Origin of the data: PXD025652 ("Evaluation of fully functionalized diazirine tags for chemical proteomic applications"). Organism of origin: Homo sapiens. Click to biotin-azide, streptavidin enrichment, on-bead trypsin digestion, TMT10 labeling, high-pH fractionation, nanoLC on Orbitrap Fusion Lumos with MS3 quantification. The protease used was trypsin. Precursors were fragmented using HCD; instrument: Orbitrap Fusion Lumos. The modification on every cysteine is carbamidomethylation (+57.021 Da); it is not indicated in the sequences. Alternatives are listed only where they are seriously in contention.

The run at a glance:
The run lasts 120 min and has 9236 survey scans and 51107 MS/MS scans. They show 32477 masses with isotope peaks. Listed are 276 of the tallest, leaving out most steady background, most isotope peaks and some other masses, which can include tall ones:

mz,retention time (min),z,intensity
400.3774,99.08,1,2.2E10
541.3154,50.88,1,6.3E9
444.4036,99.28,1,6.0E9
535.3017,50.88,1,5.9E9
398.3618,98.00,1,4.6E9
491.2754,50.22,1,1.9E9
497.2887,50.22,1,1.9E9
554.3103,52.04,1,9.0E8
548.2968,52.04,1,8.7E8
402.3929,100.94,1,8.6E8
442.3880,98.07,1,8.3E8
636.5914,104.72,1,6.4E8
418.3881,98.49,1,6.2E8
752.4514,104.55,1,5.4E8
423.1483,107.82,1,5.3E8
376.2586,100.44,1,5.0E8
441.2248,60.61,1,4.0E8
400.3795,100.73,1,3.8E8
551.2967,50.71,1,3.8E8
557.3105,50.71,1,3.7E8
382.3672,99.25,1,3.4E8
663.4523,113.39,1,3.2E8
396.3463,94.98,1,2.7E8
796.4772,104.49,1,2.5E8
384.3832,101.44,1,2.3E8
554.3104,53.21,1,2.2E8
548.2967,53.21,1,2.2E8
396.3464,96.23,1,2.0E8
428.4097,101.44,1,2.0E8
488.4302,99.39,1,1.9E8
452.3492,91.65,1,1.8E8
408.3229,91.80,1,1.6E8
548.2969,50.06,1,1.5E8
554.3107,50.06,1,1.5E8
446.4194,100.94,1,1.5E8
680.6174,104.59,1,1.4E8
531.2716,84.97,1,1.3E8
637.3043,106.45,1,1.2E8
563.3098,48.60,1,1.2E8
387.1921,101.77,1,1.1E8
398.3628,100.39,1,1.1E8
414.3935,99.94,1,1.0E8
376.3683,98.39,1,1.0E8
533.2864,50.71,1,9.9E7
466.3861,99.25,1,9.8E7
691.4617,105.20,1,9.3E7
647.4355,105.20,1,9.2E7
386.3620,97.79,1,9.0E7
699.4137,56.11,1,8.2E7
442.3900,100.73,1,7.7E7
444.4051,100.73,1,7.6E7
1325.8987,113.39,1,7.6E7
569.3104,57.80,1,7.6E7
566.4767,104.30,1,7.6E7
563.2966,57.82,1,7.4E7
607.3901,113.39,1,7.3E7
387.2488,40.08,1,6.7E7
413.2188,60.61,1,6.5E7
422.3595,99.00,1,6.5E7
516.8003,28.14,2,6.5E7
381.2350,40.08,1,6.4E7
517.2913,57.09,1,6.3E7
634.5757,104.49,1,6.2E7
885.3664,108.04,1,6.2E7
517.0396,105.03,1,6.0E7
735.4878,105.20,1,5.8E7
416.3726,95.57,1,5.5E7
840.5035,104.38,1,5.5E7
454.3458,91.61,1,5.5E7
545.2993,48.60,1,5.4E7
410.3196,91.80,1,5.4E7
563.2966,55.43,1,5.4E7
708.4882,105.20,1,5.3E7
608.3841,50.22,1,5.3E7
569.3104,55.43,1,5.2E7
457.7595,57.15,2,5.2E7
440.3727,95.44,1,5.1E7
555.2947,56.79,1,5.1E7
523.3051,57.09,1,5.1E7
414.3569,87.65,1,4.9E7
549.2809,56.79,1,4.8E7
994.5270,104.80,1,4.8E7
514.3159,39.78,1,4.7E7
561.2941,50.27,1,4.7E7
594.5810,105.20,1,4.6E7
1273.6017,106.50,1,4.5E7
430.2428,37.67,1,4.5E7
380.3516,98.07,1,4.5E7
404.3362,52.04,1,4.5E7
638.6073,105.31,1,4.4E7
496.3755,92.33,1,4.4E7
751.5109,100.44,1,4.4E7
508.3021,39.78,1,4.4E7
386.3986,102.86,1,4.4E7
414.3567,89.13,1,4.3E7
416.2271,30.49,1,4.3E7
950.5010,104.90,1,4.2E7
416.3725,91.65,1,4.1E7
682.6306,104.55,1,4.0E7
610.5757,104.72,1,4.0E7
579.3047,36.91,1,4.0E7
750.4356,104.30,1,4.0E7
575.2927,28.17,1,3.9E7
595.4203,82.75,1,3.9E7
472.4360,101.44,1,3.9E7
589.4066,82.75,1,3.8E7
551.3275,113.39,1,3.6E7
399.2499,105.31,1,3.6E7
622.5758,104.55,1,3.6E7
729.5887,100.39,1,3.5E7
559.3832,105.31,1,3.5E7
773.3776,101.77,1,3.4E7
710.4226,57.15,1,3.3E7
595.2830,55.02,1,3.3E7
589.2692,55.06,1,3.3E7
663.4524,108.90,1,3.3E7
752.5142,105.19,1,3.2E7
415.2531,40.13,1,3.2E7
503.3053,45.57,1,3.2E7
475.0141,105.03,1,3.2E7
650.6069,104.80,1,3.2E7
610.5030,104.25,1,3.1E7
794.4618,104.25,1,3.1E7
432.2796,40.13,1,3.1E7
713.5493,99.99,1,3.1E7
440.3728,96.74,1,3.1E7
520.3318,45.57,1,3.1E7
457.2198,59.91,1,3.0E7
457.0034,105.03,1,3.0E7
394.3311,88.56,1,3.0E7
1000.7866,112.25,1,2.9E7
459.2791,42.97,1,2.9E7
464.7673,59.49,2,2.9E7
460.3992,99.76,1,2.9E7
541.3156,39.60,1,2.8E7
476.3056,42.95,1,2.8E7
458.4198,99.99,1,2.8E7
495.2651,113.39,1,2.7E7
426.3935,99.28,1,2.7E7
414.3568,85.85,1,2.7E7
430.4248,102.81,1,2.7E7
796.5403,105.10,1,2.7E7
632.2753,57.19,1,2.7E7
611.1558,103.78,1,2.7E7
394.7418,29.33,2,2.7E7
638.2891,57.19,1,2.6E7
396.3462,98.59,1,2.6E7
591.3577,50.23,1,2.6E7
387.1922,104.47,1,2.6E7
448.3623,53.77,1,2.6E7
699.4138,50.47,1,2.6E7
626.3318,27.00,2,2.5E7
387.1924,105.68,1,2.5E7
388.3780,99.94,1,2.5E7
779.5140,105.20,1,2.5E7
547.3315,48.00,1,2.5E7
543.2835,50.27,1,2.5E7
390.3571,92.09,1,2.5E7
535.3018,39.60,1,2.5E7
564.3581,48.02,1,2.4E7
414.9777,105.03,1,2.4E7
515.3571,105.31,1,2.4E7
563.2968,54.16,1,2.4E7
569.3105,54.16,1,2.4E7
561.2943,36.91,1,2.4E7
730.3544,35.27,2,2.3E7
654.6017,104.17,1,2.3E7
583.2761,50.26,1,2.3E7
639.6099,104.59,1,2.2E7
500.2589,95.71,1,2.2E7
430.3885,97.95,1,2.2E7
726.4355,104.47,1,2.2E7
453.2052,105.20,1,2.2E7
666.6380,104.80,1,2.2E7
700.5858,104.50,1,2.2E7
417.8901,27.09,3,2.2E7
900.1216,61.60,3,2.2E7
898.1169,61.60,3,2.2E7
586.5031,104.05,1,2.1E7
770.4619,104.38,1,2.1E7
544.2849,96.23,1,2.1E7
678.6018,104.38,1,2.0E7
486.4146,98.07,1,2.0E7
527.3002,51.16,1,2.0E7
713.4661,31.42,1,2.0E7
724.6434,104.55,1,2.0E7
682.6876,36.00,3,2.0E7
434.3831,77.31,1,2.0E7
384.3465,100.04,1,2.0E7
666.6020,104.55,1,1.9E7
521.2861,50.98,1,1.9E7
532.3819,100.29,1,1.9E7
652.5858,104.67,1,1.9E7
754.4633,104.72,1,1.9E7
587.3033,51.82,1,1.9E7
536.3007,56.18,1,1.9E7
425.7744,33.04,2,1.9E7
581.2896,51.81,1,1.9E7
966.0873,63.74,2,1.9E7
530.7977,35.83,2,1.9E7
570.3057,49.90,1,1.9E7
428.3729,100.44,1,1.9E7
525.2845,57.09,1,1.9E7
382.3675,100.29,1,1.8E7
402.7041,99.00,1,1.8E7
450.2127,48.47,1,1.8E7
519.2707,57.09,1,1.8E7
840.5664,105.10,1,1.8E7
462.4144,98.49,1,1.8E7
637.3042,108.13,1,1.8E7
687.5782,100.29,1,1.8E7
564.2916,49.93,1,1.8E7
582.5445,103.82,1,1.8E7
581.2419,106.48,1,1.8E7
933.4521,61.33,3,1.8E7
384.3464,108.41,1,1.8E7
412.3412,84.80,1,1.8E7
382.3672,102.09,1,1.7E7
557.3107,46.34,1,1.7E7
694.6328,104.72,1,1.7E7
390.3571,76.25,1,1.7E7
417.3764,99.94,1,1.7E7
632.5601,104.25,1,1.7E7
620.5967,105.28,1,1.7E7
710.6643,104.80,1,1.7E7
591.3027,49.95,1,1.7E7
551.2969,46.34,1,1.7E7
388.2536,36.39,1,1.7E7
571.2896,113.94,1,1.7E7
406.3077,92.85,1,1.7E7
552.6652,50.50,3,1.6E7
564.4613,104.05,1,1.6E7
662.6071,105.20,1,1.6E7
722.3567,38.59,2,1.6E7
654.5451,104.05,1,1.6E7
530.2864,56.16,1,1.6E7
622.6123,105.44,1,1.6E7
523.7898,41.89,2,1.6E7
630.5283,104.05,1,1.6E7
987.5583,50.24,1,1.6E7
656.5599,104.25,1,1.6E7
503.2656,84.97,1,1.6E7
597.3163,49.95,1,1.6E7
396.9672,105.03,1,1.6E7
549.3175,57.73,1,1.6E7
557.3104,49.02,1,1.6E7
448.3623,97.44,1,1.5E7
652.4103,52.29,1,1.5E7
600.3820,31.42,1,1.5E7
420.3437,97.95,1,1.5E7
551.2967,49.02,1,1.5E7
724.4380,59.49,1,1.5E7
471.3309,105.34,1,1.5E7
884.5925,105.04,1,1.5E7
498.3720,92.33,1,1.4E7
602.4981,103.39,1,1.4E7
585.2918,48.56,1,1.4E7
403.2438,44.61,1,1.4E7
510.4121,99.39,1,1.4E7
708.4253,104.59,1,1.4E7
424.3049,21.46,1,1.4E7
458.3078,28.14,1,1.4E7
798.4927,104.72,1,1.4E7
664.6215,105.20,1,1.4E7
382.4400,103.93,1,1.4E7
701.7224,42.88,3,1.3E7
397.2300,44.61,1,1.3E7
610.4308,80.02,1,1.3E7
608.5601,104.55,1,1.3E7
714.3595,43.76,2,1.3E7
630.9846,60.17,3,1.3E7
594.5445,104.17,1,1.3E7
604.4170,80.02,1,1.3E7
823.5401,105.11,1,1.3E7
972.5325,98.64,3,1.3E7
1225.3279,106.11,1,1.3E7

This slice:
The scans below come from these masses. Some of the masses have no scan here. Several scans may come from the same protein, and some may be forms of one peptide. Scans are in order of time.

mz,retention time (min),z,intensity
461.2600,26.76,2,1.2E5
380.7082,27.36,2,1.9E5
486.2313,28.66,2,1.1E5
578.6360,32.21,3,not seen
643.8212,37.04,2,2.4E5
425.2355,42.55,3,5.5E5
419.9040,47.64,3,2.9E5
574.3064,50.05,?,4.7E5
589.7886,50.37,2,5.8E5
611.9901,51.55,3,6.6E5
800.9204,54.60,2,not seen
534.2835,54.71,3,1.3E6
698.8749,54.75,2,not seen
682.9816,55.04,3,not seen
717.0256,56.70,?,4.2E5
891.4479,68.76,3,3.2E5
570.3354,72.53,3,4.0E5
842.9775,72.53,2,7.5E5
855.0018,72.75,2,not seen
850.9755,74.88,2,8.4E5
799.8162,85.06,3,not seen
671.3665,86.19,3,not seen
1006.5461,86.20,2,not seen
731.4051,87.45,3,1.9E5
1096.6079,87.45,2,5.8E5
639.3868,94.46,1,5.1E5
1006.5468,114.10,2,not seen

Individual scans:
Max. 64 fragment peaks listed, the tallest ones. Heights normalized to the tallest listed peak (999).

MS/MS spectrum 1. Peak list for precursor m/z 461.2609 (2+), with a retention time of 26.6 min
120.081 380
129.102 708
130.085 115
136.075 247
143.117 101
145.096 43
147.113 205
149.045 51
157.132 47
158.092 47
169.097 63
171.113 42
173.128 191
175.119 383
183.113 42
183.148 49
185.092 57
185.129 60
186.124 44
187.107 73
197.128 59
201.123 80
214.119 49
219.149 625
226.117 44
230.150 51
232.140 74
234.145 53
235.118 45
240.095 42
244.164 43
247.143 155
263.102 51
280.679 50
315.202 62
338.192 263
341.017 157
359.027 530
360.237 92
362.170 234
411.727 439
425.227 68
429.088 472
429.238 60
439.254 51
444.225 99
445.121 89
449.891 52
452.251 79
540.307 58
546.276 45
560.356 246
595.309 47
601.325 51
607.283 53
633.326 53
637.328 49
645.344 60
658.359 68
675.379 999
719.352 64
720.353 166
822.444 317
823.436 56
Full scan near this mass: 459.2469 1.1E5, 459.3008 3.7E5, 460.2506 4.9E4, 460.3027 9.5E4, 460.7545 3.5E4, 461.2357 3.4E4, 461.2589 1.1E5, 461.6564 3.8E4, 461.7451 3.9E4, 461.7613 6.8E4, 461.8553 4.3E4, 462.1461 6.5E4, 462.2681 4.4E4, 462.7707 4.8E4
Proposed peptides:
#1 VFDVTKGR (0.99)
From: Membrane-associated progesterone receptor component 1 (PGRMC1, O00264)
Peak annotations: {"y6": 675.379, "a2": 219.149, "y7++": 411.727, "y1": 175.119, "F immonium": 120.081, "y7": 822.444, "y6++": 338.192, "y5": 560.356, "b3": 362.170, "internal-VT-CO": 173.128, "b2": 247.143, "y3": 360.237, "internal-VT": 201.123, "precursor-H2O++": 452.251, "y2": 232.140, "internal-TK": 230.150, "internal-FD": 263.102, "y5++": 280.679, "y1-NH3": 158.092, "internal-KG": 186.124, "internal-VT-H2O": 183.113}

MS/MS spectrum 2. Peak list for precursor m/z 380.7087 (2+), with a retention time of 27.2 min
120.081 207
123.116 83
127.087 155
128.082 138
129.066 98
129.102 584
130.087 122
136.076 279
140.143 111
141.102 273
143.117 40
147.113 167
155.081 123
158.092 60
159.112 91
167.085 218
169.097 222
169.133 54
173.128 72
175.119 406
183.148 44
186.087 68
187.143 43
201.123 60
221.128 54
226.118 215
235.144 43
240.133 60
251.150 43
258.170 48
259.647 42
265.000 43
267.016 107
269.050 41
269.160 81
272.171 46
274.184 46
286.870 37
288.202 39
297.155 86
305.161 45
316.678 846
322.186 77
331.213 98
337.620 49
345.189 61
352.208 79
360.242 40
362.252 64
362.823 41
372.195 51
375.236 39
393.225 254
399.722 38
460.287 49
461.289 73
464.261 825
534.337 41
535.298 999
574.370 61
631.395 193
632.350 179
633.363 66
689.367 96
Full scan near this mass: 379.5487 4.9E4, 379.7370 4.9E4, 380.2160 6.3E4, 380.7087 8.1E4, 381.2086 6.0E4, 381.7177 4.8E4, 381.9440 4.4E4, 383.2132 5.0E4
Proposed peptides:
#1 AGPAAAFR (0.99)
From: Transmembrane protein 256 (TMEM256, Q8N2U0)
Peak annotations: {"y5": 535.298, "y6++": 316.678, "y4": 464.261, "y1": 175.119, "internal-PA-CO": 141.102, "y3": 393.225, "internal-PA": 169.097, "b3": 226.118, "F immonium": 120.081, "y6": 632.350, "internal-GP-CO": 127.087, "internal-GP": 155.081, "b2": 129.066, "y7": 689.367, "b4": 297.155, "a4": 269.160, "y2": 322.186, "y7++": 345.189, "y1-NH3": 158.092, "internal-PAA": 240.133, "precursor-NH3++": 372.195, "y2-NH3": 305.161}

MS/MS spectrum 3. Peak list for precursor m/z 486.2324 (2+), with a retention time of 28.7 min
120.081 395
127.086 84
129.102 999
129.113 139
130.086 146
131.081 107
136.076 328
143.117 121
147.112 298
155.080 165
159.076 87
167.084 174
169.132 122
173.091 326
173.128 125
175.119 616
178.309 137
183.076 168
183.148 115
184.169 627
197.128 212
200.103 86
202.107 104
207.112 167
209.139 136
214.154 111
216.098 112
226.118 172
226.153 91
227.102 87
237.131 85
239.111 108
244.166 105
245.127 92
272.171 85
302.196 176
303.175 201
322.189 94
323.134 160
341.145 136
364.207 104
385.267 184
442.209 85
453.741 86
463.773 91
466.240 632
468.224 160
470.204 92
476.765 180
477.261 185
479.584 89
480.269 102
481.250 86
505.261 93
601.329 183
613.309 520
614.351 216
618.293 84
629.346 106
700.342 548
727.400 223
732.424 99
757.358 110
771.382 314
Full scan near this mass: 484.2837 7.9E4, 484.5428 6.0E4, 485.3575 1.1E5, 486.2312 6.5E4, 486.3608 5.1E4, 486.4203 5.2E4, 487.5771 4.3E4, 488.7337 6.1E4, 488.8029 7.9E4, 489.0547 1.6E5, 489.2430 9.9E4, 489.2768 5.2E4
Proposed peptides:
#1 EAASFYQR (0.99)
From: Transmembrane protein 33 (TMEM33, P57088)
Peak annotations: {"y3": 466.240, "y1": 175.119, "y5": 700.342, "y4": 613.309, "F immonium": 120.081, "Y immonium": 136.076, "a2": 173.091, "y6": 771.382, "y2": 303.175, "b2-H2O": 183.076, "R immonium": 129.113, "b4-H2O": 341.145}

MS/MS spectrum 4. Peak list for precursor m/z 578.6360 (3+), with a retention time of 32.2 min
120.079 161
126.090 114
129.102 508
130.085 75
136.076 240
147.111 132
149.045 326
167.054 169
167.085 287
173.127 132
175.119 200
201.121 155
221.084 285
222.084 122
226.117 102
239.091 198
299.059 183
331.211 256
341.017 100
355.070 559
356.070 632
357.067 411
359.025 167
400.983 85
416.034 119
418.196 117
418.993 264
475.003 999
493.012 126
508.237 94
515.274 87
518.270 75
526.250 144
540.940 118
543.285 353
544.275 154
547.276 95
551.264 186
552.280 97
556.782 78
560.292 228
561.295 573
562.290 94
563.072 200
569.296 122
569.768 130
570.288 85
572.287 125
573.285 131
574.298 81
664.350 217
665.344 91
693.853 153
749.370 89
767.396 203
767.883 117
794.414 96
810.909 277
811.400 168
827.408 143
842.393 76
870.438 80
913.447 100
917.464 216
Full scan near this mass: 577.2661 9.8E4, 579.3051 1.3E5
Proposed peptides:
#1 LSFKDKSTYIESSTK (0.99)
From: Putative lipid scramblase CLPTM1 (CLPTM1, O96005)
Peak annotations: {"y1-H2O": 129.102, "y14++": 810.909, "Y immonium": 136.076, "y6": 664.350, "y13++": 767.396, "y5": 551.264, "F immonium": 120.079, "b2": 201.121, "y12++": 693.853, "y7": 827.408, "y1": 147.111, "a2": 173.127, "y10++": 572.287, "y14+++": 540.940, "b14++": 794.414, "b5-NH3": 574.298, "y1-NH3": 130.085}

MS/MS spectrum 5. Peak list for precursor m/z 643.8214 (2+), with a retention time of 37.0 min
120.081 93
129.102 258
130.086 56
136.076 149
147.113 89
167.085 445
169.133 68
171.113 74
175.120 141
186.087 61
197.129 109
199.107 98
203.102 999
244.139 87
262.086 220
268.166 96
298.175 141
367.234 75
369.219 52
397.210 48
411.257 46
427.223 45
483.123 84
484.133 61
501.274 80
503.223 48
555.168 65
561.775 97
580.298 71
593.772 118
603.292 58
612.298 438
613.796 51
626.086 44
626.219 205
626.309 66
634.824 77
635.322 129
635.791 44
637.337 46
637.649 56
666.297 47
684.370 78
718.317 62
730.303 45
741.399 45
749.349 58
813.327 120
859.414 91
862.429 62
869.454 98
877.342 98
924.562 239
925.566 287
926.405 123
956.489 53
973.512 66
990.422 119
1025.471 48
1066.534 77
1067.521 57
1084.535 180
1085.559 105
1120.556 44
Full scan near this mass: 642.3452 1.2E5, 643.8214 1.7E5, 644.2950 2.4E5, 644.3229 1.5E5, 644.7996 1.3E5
Proposed peptides:
#1 PVAVGPYGQSQPS (0.99)
From: Reactive oxygen species modulator 1 (ROMO1, P60602)
Peak annotations: {"y2": 203.102, "b11": 1084.535, "Y immonium": 136.076, "b2": 197.129, "b9": 869.454, "b3": 268.166, "b7": 684.370, "precursor-H2O++": 634.824, "b11-H2O": 1066.534, "b4": 367.234, "a2": 169.133, "b11-NH3": 1067.521, "b10": 956.489, "b8": 741.399}

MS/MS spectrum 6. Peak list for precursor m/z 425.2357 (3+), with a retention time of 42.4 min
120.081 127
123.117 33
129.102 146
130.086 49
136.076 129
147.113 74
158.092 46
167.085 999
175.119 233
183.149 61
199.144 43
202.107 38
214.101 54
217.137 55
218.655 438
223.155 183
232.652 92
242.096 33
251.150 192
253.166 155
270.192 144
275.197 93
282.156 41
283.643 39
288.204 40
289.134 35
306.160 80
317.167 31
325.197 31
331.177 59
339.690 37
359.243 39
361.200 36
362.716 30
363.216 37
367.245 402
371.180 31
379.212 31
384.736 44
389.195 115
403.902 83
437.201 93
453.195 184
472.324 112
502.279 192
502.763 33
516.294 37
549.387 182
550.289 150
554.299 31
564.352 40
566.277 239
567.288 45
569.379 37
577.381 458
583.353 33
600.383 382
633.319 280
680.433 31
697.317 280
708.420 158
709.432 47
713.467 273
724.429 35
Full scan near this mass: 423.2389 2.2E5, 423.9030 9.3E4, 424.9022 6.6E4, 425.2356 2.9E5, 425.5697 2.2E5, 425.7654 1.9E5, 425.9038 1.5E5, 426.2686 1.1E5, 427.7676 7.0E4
Proposed peptides:
#1 LRPPIMIM[Oxidation]MR (0.98)
From: Lanosterol 14-alpha demethylase (CYP51A1, Q16850)
Peak annotations: {"b5": 577.381, "b3": 367.245, "y5-CH4SO": 633.319, "y5": 697.317, "y4": 566.277, "y1": 175.119, "y4-CH4SO": 502.279, "y3": 453.195, "a5": 549.387, "b6": 708.420, "b2-NH3": 253.166, "b9++": 550.289, "b2": 270.192, "y3-CH4SO": 389.195, "b4++": 232.652, "precursor-CH4SO+++": 403.902, "y2": 306.160, "y1-NH3": 158.092, "y4++": 283.643, "y2-NH3": 289.134, "y8++": 502.763}

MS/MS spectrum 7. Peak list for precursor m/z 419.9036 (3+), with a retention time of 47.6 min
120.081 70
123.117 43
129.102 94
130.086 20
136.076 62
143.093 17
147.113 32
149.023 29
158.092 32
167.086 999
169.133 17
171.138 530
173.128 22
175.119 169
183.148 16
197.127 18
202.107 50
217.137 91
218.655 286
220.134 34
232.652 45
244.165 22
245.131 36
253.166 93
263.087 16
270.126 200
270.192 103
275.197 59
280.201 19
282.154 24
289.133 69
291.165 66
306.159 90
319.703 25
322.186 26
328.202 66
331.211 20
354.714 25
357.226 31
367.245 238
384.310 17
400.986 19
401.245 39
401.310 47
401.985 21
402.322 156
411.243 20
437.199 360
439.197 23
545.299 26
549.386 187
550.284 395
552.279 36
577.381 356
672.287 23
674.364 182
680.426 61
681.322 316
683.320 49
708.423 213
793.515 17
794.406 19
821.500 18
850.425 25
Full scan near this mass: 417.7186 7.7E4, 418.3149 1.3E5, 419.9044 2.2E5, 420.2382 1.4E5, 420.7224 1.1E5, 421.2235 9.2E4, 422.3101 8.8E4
Compared with scan 6, this peptide measures about 16.00 Da lighter. The peaks in common include that scan's b2, b3, b4++, b5, b6, y1 and y2. Moved by the same mass: scan 6's y3 to 437.199, y4 to 550.284, y5 to 681.322.
Proposed peptides:
#1 LRPPIMIMMR (0.99)
From: Lanosterol 14-alpha demethylase (CYP51A1, Q16850)
Peak annotations: {"y4": 550.284, "y3": 437.199, "b5": 577.381, "y5": 681.322, "b3": 367.245, "b6": 708.423, "a5": 549.386, "y1": 175.119, "b2": 270.192, "b2-NH3": 253.166, "y2": 306.159, "y2-NH3": 289.133, "a6": 680.426, "b4++": 232.652, "y1-NH3": 158.092, "b6++": 354.714, "y6": 794.406, "b7": 821.500, "a7": 793.515}

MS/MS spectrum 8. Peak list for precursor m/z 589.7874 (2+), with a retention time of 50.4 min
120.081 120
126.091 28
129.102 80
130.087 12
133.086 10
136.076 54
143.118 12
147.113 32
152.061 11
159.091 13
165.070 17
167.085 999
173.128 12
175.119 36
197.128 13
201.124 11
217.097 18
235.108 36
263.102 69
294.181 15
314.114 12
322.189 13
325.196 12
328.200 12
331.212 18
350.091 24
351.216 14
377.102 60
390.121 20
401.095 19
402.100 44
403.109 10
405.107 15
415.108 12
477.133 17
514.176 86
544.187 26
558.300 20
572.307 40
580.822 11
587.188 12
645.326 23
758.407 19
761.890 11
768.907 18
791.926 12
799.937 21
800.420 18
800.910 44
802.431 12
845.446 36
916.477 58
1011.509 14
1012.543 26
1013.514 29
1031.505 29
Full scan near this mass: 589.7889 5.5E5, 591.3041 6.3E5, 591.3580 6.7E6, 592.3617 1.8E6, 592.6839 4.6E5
Proposed peptides:
#1 FDASLSTYFK (0.99)
From: Very long chain fatty acid elongase 5 (ELOVL5, Q9NYP7)
Peak annotations: {"F immonium": 120.081, "y1-H2O": 129.102, "b2": 263.102, "y8": 916.477, "Y immonium": 136.076, "a2": 235.108, "y7": 845.446, "y1": 147.113, "y9": 1031.505, "y5": 645.326, "y4": 558.300, "y6": 758.407, "y2": 294.181, "y1-NH3": 130.087}

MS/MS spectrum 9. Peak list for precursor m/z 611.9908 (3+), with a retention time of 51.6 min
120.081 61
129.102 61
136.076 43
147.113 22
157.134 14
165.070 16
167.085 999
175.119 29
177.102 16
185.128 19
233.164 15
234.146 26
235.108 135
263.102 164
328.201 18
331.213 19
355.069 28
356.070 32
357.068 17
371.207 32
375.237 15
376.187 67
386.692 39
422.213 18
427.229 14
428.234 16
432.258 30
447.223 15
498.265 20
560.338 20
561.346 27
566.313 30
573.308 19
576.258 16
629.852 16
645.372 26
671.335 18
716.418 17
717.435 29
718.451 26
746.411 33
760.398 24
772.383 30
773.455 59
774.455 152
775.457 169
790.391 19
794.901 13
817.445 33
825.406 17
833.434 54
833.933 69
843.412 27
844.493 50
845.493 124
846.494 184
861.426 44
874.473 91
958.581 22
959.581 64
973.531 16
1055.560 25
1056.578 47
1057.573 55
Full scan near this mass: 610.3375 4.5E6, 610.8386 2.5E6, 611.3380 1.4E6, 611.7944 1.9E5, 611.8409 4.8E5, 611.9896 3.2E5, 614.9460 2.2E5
Proposed peptides:
#1 HGFFSLTAVGATNVGSIR (0.99)
From: Phosphatidylserine decarboxylase proenzyme, mitochondrial (PISD, Q9UG56)
Peak annotations: {"y9": 874.473, "F immonium": 120.081, "a8": 833.434, "b8": 861.426, "b7-H2O++": 386.692, "y7": 746.411, "y8": 817.445, "y4": 432.258, "b7-H2O": 772.383, "y1": 175.119, "b8-H2O": 843.412, "y6": 645.372, "b7": 790.391, "y12++": 573.308, "b8-H2O++": 422.213, "b6-H2O": 671.335, "b5": 576.258, "y10": 973.531, "y13++": 629.852, "y3": 375.237}

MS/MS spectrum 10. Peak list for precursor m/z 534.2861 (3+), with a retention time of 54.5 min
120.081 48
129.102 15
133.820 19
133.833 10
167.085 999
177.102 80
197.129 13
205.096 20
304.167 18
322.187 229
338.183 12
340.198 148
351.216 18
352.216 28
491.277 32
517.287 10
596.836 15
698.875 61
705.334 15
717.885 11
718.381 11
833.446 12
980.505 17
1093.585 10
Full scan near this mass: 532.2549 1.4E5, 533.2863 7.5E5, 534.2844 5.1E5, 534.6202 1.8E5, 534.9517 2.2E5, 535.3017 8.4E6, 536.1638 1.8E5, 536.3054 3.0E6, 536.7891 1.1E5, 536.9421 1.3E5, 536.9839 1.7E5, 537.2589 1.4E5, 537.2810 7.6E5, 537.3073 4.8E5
Proposed peptides:
#1 GFGFVLFKDAASVDK (0.90)
From: Heterogeneous nuclear ribonucleoprotein D-like (HNRNPDL, O14979)
Peak annotations: {"a2": 177.102, "y13++": 698.875, "F immonium": 120.081, "b2": 205.096, "y9": 980.505, "y7": 705.334, "y11++": 596.836, "y1-H2O": 129.102, "y8": 833.446, "y10": 1093.585}

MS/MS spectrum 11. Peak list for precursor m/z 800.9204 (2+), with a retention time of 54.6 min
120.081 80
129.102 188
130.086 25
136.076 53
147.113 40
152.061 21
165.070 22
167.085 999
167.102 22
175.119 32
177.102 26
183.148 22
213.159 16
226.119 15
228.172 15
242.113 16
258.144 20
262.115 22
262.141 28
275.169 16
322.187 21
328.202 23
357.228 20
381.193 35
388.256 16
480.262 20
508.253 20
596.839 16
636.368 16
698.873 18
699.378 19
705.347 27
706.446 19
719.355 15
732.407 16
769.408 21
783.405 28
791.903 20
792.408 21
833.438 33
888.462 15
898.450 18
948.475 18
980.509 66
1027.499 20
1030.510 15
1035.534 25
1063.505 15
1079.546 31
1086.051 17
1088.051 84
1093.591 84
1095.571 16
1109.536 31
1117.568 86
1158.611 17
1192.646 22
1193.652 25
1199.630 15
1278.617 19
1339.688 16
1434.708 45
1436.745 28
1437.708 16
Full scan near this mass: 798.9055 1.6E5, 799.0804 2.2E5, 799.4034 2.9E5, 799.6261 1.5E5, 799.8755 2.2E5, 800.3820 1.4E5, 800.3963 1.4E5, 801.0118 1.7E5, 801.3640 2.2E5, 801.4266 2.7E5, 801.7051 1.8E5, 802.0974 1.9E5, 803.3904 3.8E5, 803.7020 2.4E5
Same neutral mass as scan 10, in a different charge state and at about the same time. Recurring here: scan 10's y7, y8, y9, y10, y11++ and y13++.
Proposed peptides:
#1 GFGFVLFKDAASVDK (0.99)
From: Heterogeneous nuclear ribonucleoprotein D-like (HNRNPDL, O14979)
Peak annotations: {"y1-H2O": 129.102, "y10": 1093.591, "F immonium": 120.081, "y9": 980.509, "y1": 147.113, "y8": 833.438, "y2": 262.141, "b14-H2O": 1436.745, "y7": 705.347, "a2": 177.102, "y1-NH3": 130.086, "y11 iso1": 1193.652, "b3": 262.115, "y11": 1192.646, "precursor-NH3++": 792.408, "a5": 480.262, "b5": 508.253, "internal-ASV": 258.144, "precursor-H2O++": 791.903, "y13++ iso1": 699.378, "y13++": 698.873, "b14-NH3": 1437.708, "y11++": 596.839, "b13": 1339.688, "b14-NH3++": 719.355}

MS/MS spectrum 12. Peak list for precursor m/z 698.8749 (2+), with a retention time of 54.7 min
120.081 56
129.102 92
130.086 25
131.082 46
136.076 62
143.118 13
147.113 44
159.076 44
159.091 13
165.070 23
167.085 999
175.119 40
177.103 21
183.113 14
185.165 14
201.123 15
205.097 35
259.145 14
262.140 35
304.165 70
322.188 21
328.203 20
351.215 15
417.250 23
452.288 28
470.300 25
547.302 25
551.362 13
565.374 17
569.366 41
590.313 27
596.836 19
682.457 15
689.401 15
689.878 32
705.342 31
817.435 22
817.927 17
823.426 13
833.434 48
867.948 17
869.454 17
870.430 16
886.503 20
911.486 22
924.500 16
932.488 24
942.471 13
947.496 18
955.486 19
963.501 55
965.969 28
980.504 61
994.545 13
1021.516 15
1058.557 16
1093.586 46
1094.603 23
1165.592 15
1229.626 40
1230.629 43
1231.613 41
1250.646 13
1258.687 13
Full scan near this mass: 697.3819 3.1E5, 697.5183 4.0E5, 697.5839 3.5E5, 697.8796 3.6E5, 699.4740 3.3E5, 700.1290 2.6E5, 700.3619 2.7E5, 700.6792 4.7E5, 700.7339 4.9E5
Compared with scan 11, this peptide measures about 204.09 Da lighter. Shared peaks include scan 11's y1, y2, y7, y8, y9, y10 and y11++. Moved by the same mass: that scan's b5 to 304.165 (b3 here).
Proposed peptides:
#1 GFVLFKDAASVDK (0.99)
From: Heterogeneous nuclear ribonucleoprotein D-like (HNRNPDL, O14979)
Peak annotations: {"y1-H2O": 129.102, "b3": 304.165, "y9": 980.504, "F immonium": 120.081, "y8": 833.434, "y10": 1093.586, "y1": 147.113, "b2": 205.097, "y2": 262.140, "precursor-H2O++": 689.878, "y7": 705.342, "y6": 590.313, "y1-NH3": 130.086, "y10++": 547.302, "b9-NH3": 932.488, "b4": 417.250, "a2": 177.103, "y11++": 596.836, "b12": 1250.646}

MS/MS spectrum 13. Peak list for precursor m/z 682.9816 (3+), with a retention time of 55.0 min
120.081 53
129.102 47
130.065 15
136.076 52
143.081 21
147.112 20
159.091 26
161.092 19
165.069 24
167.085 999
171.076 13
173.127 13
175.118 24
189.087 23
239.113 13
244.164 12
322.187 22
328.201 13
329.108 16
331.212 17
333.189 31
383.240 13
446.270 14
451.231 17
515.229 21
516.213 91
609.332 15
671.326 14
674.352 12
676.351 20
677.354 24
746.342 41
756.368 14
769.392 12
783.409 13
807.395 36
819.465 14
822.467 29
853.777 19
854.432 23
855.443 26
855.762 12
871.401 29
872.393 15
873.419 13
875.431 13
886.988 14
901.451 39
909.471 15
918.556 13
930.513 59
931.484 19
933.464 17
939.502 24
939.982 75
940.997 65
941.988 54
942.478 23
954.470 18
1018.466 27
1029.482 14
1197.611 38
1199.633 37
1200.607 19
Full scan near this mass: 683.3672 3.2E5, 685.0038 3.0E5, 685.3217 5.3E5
Proposed peptides:
#1 HTSYISGPWFDM[Oxidation]YLSAR (0.90)
From: Carnitine O-palmitoyltransferase 2, mitochondrial (CPT2, P23786)
Peak annotations: {"F immonium": 120.081, "Y immonium": 136.076, "b7": 746.342, "y7-CH4SO": 807.395, "y3": 333.189, "y7": 871.401, "y8": 1018.466, "W immonium": 159.091, "y1": 175.118, "y8-CH4SO": 954.470, "y5": 609.332, "b9": 1029.482, "y6": 756.368, "y4": 446.270, "b2": 239.113}

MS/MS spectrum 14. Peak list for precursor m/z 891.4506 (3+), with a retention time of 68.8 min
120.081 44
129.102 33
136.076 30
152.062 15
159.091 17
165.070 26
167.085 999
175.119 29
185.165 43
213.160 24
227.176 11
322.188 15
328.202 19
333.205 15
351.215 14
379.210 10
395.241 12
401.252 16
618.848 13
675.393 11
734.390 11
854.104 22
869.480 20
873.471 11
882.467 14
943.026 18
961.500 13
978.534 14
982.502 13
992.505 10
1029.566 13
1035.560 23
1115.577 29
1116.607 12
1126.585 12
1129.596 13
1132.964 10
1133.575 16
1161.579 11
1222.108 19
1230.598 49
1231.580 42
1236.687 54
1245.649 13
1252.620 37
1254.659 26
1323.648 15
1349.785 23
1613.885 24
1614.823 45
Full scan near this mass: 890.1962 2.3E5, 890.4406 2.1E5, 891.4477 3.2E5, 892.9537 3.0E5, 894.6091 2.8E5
Proposed peptides:
#1 IVDDCGGAFTMGVIGGGVFQAIKGFR (0.90)
From: Mitochondrial import inner membrane translocase subunit Tim17-B (TIMM17B, O60830)
Peak annotations: {"y12": 1236.687, "y24++": 1230.598, "F immonium": 120.081, "a2": 185.165, "y1": 175.119, "y22++": 1115.577, "b2": 213.160, "y21++": 1035.560, "y13": 1349.785, "y17++": 869.480, "y18++": 943.026, "y2": 322.188, "y19++": 978.534, "y12++": 618.848, "y13++": 675.393, "y3": 379.210}

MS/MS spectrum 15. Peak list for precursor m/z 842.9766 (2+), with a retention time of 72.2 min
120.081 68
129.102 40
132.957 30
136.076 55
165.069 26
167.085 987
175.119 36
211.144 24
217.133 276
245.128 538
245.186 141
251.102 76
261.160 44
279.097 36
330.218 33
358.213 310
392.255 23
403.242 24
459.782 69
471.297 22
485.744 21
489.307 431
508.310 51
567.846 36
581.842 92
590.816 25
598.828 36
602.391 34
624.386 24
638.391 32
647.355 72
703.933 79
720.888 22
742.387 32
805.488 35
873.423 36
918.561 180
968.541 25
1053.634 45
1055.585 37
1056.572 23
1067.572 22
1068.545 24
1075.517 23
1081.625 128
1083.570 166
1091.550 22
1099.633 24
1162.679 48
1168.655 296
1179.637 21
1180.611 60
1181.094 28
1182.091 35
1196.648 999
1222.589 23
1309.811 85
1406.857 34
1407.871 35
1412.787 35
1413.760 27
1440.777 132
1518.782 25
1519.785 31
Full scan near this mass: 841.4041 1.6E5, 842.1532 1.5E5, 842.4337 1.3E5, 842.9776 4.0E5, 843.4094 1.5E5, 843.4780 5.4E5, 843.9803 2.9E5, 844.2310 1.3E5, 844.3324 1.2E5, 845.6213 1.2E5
Proposed peptides:
#1 DYPPLRMPIIPFLL (0.99)
From: Very-long-chain enoyl-CoA reductase (TECR, Q9NZ01)
Peak annotations: {"b10": 1196.648, "y4": 489.307, "internal-IPF": 358.213, "a10": 1168.655, "b9": 1083.570, "y2": 245.186, "b12": 1440.777, "y11": 1309.811, "y12++": 703.933, "a2": 251.102, "b11++": 647.355, "F immonium": 120.081, "Y immonium": 136.076, "b2": 279.097, "b10++": 598.828, "b7": 873.423, "y12 iso1": 1407.871, "y5": 602.391, "y12": 1406.857, "b6": 742.387, "y3": 392.255, "b12++": 720.888, "y4-H2O": 471.297, "b8++": 485.744}

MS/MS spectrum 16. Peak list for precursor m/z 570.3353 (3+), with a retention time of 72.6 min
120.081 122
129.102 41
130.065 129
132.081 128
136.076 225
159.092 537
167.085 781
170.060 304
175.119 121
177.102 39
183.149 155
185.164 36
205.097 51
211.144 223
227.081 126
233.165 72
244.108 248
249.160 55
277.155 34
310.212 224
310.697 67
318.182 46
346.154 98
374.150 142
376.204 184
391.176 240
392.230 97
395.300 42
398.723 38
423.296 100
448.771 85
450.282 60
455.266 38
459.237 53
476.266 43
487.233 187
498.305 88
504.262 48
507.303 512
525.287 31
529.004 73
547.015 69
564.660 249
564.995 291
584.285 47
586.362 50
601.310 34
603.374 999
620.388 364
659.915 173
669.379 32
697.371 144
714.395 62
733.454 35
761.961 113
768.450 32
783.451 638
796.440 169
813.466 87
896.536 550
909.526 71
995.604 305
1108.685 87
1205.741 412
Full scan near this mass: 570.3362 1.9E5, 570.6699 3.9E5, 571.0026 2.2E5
Proposed peptides:
#1 WGFIPLVIYLGFKR (0.99)
From: Mitochondrial import receptor subunit TOM7 homolog (TOMM7, Q9P0U1)
Peak annotations: {"y10++": 603.374, "y6": 783.451, "y7": 896.536, "W immonium": 159.092, "y4": 507.303, "y10": 1205.741, "y5": 620.388, "y8": 995.604, "precursor-NH3+++ iso1": 564.995, "precursor-NH3+++": 564.660, "b2": 244.108, "b3": 391.176, "Y immonium": 136.076, "internal-PLV": 310.212, "internal-IP": 211.144, "y11++": 659.915, "internal-IP-CO": 183.149, "F immonium": 120.081, "y1": 175.119, "y13++": 761.961, "internal-IPLV": 423.296, "y6++": 392.230, "y8++": 498.305, "b7": 813.466, "y9": 1108.685, "y7++": 448.771, "y5++": 310.697, "b6": 714.395, "y3": 450.282, "internal-IY-CO": 249.160, "internal-GF": 205.097, "internal-PLVIY": 586.362, "b4": 504.262, "internal-GFI": 318.182, "a4": 476.266, "internal-GF-CO": 177.102, "y12++": 733.454, "internal-IY": 277.155, "b5": 601.310}

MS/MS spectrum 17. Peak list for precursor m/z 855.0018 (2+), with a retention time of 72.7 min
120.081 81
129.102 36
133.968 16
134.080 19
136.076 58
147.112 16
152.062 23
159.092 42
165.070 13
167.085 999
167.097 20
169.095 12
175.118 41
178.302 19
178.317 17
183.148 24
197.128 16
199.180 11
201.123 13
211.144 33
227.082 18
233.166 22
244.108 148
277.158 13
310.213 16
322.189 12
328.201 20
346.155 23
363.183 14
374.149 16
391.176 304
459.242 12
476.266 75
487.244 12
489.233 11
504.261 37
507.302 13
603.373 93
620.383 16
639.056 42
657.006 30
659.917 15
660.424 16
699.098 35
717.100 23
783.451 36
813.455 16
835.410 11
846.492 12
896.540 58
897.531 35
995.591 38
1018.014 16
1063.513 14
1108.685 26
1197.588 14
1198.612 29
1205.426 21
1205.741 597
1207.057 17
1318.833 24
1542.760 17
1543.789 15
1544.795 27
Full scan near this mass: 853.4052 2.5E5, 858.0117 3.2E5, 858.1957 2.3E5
The same neutral mass as scan 16, at another charge and at about the same time. Shared peaks include that scan's y5, y6, y7, y8, y9, y10, y10++ and y11++.
Proposed peptides:
#1 WGFIPLVIYLGFKR (0.99)
From: Mitochondrial import receptor subunit TOM7 homolog (TOMM7, Q9P0U1)
Peak annotations: {"y10": 1205.741, "b3": 391.176, "b2": 244.108, "y10++": 603.373, "F immonium": 120.081, "a4": 476.266, "Y immonium": 136.076, "y7": 896.540, "W immonium": 159.092, "y1": 175.118, "y8": 995.591, "b4": 504.261, "y6": 783.451, "internal-IP": 211.144, "y9": 1108.685, "y11": 1318.833, "internal-IP-CO": 183.148, "y5": 620.383, "b7": 813.455, "internal-PLV": 310.213, "y11++ iso1": 660.424, "y11++": 659.917, "a3": 363.183, "y4": 507.302, "precursor-NH3++": 846.492}

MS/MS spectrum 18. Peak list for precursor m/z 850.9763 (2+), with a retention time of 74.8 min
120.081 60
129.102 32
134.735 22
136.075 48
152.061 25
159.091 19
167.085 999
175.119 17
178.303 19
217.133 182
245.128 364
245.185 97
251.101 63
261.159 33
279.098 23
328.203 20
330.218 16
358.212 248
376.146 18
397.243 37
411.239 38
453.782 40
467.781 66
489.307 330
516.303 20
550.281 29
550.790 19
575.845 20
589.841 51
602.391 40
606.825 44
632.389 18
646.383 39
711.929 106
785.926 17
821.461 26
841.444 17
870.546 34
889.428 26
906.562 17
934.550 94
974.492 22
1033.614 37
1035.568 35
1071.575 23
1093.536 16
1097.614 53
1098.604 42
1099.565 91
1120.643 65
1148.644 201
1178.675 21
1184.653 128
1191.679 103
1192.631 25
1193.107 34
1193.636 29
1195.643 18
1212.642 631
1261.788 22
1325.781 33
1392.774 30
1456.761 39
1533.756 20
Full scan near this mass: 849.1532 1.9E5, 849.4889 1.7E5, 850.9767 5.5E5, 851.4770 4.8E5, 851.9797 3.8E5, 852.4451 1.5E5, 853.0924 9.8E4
Compared with scan 15, the neutral mass is about 16.00 Da heavier. The peaks in common include scan 15's b2, y2, y4 and y5. Shifted by that mass, divided by the ion's charge: that scan's b7 to 889.428, b9 to 1099.565, b10 to 1212.642, b10++ to 606.825, b12 to 1456.761.
Proposed peptides:
#1 DYPPLRM[Oxidation]PIIPFLL (0.90)
From: Very-long-chain enoyl-CoA reductase (TECR, Q9NZ01)
Peak annotations: {"b10": 1212.642, "y4": 489.307, "internal-IPF": 358.212, "b10-CH4SO": 1148.644, "a10": 1184.653, "y12++": 711.929, "y2": 245.185, "b9": 1099.565, "a2": 251.101, "F immonium": 120.081, "Y immonium": 136.075, "b10++": 606.825, "y5": 602.391, "b12": 1456.761, "y11": 1325.781, "b12-CH4SO": 1392.774, "b9++": 550.281, "b7": 889.428, "b2": 279.098, "b3": 376.146}

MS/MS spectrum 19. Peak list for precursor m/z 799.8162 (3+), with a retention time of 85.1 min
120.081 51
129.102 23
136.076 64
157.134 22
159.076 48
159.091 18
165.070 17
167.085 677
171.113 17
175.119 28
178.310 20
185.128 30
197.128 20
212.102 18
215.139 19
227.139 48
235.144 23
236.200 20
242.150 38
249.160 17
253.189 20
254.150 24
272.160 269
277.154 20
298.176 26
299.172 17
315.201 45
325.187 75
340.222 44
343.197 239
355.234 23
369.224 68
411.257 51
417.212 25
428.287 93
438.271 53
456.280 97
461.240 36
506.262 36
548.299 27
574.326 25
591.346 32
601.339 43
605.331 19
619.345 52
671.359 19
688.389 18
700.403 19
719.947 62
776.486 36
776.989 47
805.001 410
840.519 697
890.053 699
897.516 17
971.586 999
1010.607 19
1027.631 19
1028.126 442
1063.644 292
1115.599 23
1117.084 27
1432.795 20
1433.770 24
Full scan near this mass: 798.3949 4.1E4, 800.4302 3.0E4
Proposed peptides:
#1 TGLALYVAGLNALLLLLYRPPR (0.99)
From: Protein-S-isoprenylcysteine O-methyltransferase (ICMT, O60725)
Peak annotations: {"y17++": 971.586, "y16++": 890.053, "y15++": 840.519, "y18++": 1028.126, "y14++": 805.001, "b20++": 1063.644, "b3": 272.160, "b4": 343.197, "b5": 456.280, "a5": 428.287, "b4-H2O": 325.187, "y3": 369.224, "Y immonium": 136.076, "y12++": 719.947, "b5-H2O": 438.271, "b6": 619.345, "b2": 159.076, "y13++ iso1": 776.989, "a4": 315.201, "b6-H2O": 601.339, "internal-GLA": 242.150, "y13++": 776.486, "a6": 591.346, "internal-LA": 185.128, "y1": 175.119, "b3-H2O": 254.150, "internal-GLAL": 355.234, "internal-LA-CO": 157.134, "internal-LY": 277.154, "y5-NH3": 671.359, "y8-NH3": 1010.607, "b7-H2O": 700.403, "y8": 1027.631, "y5": 688.389, "internal-LNA": 299.172, "internal-LY-CO": 249.160, "internal-GL": 171.113}

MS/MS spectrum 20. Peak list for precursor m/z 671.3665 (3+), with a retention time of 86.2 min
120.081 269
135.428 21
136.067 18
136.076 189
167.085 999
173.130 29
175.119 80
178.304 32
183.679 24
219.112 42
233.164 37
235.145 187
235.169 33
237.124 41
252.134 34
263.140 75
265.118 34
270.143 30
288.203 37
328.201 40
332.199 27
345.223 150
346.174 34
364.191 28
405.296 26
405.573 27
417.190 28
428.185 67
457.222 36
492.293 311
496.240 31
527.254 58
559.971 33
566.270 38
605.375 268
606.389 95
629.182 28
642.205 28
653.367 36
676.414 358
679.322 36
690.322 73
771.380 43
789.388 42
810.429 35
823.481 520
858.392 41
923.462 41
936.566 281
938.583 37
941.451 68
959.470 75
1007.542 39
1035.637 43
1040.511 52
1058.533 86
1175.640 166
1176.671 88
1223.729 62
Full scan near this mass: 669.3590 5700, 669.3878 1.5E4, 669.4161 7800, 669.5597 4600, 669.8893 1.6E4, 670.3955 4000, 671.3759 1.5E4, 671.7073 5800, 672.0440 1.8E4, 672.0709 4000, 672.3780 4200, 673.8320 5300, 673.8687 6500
Proposed peptides:
#1 VYTYYVSTVLFAIFGIR (0.99)
From: Putative divalent cation/proton antiporter TMEM165 (TMEM165, Q9HC07)
Peak annotations: {"y7": 823.481, "y6": 676.414, "y4": 492.293, "y8": 936.566, "F immonium": 120.081, "y5": 605.375, "Y immonium": 136.076, "a2": 235.145, "y3": 345.223, "b9-H2O": 1058.533, "y1": 175.119, "b2": 263.140, "b5": 690.322, "internal-YTY": 428.185, "y11": 1223.729, "b4": 527.254, "b6-H2O": 771.380, "y9": 1035.637, "b6": 789.388, "internal-FA": 219.112, "b7-H2O": 858.392, "internal-YT-CO": 237.124, "y3-NH3": 328.201, "y2": 288.203, "b3-H2O": 346.174, "internal-YT": 265.118, "b3": 364.191, "internal-LFA": 332.199}

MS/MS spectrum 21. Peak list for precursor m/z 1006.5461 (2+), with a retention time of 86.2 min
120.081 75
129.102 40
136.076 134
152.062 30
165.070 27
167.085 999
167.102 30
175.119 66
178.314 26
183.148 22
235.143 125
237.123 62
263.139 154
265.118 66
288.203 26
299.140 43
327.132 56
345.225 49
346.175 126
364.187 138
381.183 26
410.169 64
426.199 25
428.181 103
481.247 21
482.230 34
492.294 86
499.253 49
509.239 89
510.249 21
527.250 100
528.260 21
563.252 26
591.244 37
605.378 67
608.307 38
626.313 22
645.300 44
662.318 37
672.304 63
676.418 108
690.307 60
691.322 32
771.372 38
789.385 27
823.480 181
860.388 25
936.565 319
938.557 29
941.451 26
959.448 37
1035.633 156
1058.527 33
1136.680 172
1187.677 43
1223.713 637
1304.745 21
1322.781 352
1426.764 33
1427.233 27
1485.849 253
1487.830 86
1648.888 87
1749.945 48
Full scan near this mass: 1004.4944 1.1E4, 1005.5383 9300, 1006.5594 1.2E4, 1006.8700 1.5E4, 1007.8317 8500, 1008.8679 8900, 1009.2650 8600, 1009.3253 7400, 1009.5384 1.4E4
The same neutral mass as scan 20, in a different charge state and at about the same time. Shared peaks include that scan's y3, y4, y5, y6, y7, y8, y9 and y11.
Proposed peptides:
#1 VYTYYVSTVLFAIFGIR (0.99)
From: Putative divalent cation/proton antiporter TMEM165 (TMEM165, Q9HC07)
Peak annotations: {"y11": 1223.713, "y12": 1322.781, "y8": 936.565, "y13": 1485.849, "y7": 823.480, "y10": 1136.680, "y9": 1035.633, "b2": 263.139, "b3": 364.187, "Y immonium": 136.076, "b3-H2O": 346.175, "a2": 235.143, "y6": 676.418, "internal-YTY": 428.181, "b4": 527.250, "b4-H2O": 509.239, "y4": 492.294, "F immonium": 120.081, "y5": 605.378, "internal-YT": 265.118, "y1": 175.119, "internal-YTY-H2O": 410.169, "b5-H2O": 672.304, "internal-YT-CO": 237.123, "b5": 690.307, "internal-YY": 327.132, "y3": 345.225, "a4": 499.253, "y15": 1749.945, "internal-YY-CO": 299.140, "b6-H2O": 771.372, "a5": 662.318, "b8-H2O": 959.448, "internal-YTYY": 591.244, "b9-H2O": 1058.527, "b6": 789.385, "y2": 288.203, "internal-YYV": 426.199}

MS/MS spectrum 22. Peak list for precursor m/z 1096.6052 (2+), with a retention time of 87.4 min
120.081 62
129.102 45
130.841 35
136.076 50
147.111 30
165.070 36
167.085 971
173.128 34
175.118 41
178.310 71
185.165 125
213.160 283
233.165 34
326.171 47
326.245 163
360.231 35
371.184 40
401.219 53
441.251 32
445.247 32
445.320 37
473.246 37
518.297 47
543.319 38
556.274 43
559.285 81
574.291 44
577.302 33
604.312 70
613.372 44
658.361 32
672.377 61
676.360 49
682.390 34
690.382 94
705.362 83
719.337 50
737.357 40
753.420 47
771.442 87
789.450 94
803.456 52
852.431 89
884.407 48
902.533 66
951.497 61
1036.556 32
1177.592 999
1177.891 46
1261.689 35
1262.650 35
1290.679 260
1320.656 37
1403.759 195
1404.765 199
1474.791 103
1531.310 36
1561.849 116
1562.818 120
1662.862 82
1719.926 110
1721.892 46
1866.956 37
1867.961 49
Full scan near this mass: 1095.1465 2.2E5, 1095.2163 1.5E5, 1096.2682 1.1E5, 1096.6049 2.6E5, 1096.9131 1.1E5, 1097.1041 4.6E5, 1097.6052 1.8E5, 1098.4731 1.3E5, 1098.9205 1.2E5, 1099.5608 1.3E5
Proposed peptides:
#1 IVLFGTSALIPEVFTYFFK (0.99)
From: Sideroflexin-4 (SFXN4, Q6P4A7)
Peak annotations: {"y9": 1177.592, "b2": 213.160, "y10": 1290.679, "y11 iso1": 1404.765, "y11": 1403.759, "b3": 326.245, "a2": 185.165, "y13": 1561.849, "y15": 1719.926, "y12": 1474.791, "b8": 789.450, "y6": 852.431, "b8-H2O": 771.442, "y5": 705.362, "y14": 1662.862, "y4": 604.312, "b9": 902.533, "F immonium": 120.081, "y7": 951.497, "Y immonium": 136.076, "y16 iso1": 1867.961, "internal-PEV": 326.171, "y1-H2O": 129.102, "internal-PEVFT": 574.291, "b6-H2O": 613.372, "y16": 1866.956, "internal-VLF": 360.231, "y3": 441.251, "y1": 147.111}

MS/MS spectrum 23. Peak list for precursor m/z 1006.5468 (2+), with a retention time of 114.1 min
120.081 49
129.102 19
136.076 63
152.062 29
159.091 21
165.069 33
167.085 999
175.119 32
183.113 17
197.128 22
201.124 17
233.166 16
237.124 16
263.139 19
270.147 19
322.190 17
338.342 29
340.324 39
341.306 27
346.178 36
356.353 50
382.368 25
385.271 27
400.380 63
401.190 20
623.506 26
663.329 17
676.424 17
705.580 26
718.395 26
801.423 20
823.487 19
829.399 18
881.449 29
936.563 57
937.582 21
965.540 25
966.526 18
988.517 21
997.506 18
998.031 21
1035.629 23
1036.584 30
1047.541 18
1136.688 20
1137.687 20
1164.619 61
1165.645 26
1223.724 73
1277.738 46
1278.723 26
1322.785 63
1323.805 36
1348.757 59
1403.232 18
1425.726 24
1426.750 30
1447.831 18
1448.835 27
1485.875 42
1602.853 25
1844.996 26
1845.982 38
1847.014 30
Same neutral mass as scan 20, at another charge, but 28 min later. Recurring here: scan 20's b2, y1, y6, y7, y8, y9 and y11.
Proposed peptides:
#1 VYTYYVSTVLFAIFGIR (0.99)
From: Putative divalent cation/proton antiporter TMEM165 (TMEM165, Q9HC07)
Peak annotations: {"y11": 1223.724, "Y immonium": 136.076, "y12": 1322.785, "y8": 936.563, "F immonium": 120.081, "y13": 1485.875, "b3-H2O": 346.178, "y1": 175.119, "y9": 1035.629, "precursor-NH3++": 998.031, "y10 iso1": 1137.687, "y10": 1136.688, "y7": 823.487, "b2": 263.139, "y6": 676.424}

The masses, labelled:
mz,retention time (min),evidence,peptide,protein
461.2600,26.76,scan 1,VFDVTKGR,PGRMC1
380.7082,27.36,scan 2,AGPAAAFR,TMEM256
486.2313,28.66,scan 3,EAASFYQR,TMEM33
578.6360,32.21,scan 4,LSFKDKSTYIESSTK,CLPTM1
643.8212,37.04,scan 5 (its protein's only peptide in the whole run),PVAVGPYGQSQPS,ROMO1 (rests on one peptide)
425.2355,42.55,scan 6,LRPPIMIM[Oxidation]MR,CYP51A1
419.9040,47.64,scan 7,LRPPIMIMMR,CYP51A1
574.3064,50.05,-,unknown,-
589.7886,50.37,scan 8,FDASLSTYFK,ELOVL5
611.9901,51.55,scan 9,HGFFSLTAVGATNVGSIR,PISD
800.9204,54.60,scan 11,GFGFVLFKDAASVDK,HNRNPDL
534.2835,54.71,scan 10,GFGFVLFKDAASVDK,HNRNPDL
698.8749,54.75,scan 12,GFVLFKDAASVDK,HNRNPDL
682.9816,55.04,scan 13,HTSYISGPWFDM[Oxidation]YLSAR,CPT2
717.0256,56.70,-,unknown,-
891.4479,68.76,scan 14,IVDDCGGAFTMGVIGGGVFQAIKGFR,TIMM17B
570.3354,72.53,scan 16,WGFIPLVIYLGFKR,TOMM7
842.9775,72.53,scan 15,DYPPLRMPIIPFLL,TECR
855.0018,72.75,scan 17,WGFIPLVIYLGFKR,TOMM7
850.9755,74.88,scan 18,DYPPLRM[Oxidation]PIIPFLL,TECR
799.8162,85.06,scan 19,TGLALYVAGLNALLLLLYRPPR,ICMT
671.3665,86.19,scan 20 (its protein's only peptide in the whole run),VYTYYVSTVLFAIFGIR,TMEM165 (rests on one peptide)
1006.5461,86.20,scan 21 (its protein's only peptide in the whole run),VYTYYVSTVLFAIFGIR,TMEM165 (rests on one peptide)
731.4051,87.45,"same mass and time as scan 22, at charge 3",IVLFGTSALIPEVFTYFFK,SFXN4
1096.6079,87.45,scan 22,IVLFGTSALIPEVFTYFFK,SFXN4
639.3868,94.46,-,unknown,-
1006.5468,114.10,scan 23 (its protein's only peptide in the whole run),VYTYYVSTVLFAIFGIR,TMEM165 (rests on one peptide)

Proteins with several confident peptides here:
- Scans 10, 11 and 12: 2 peptides of Heterogeneous nuclear ribonucleoprotein D-like (HNRNPDL, O14979). These scans cover residues 190-204 of its 420 residues.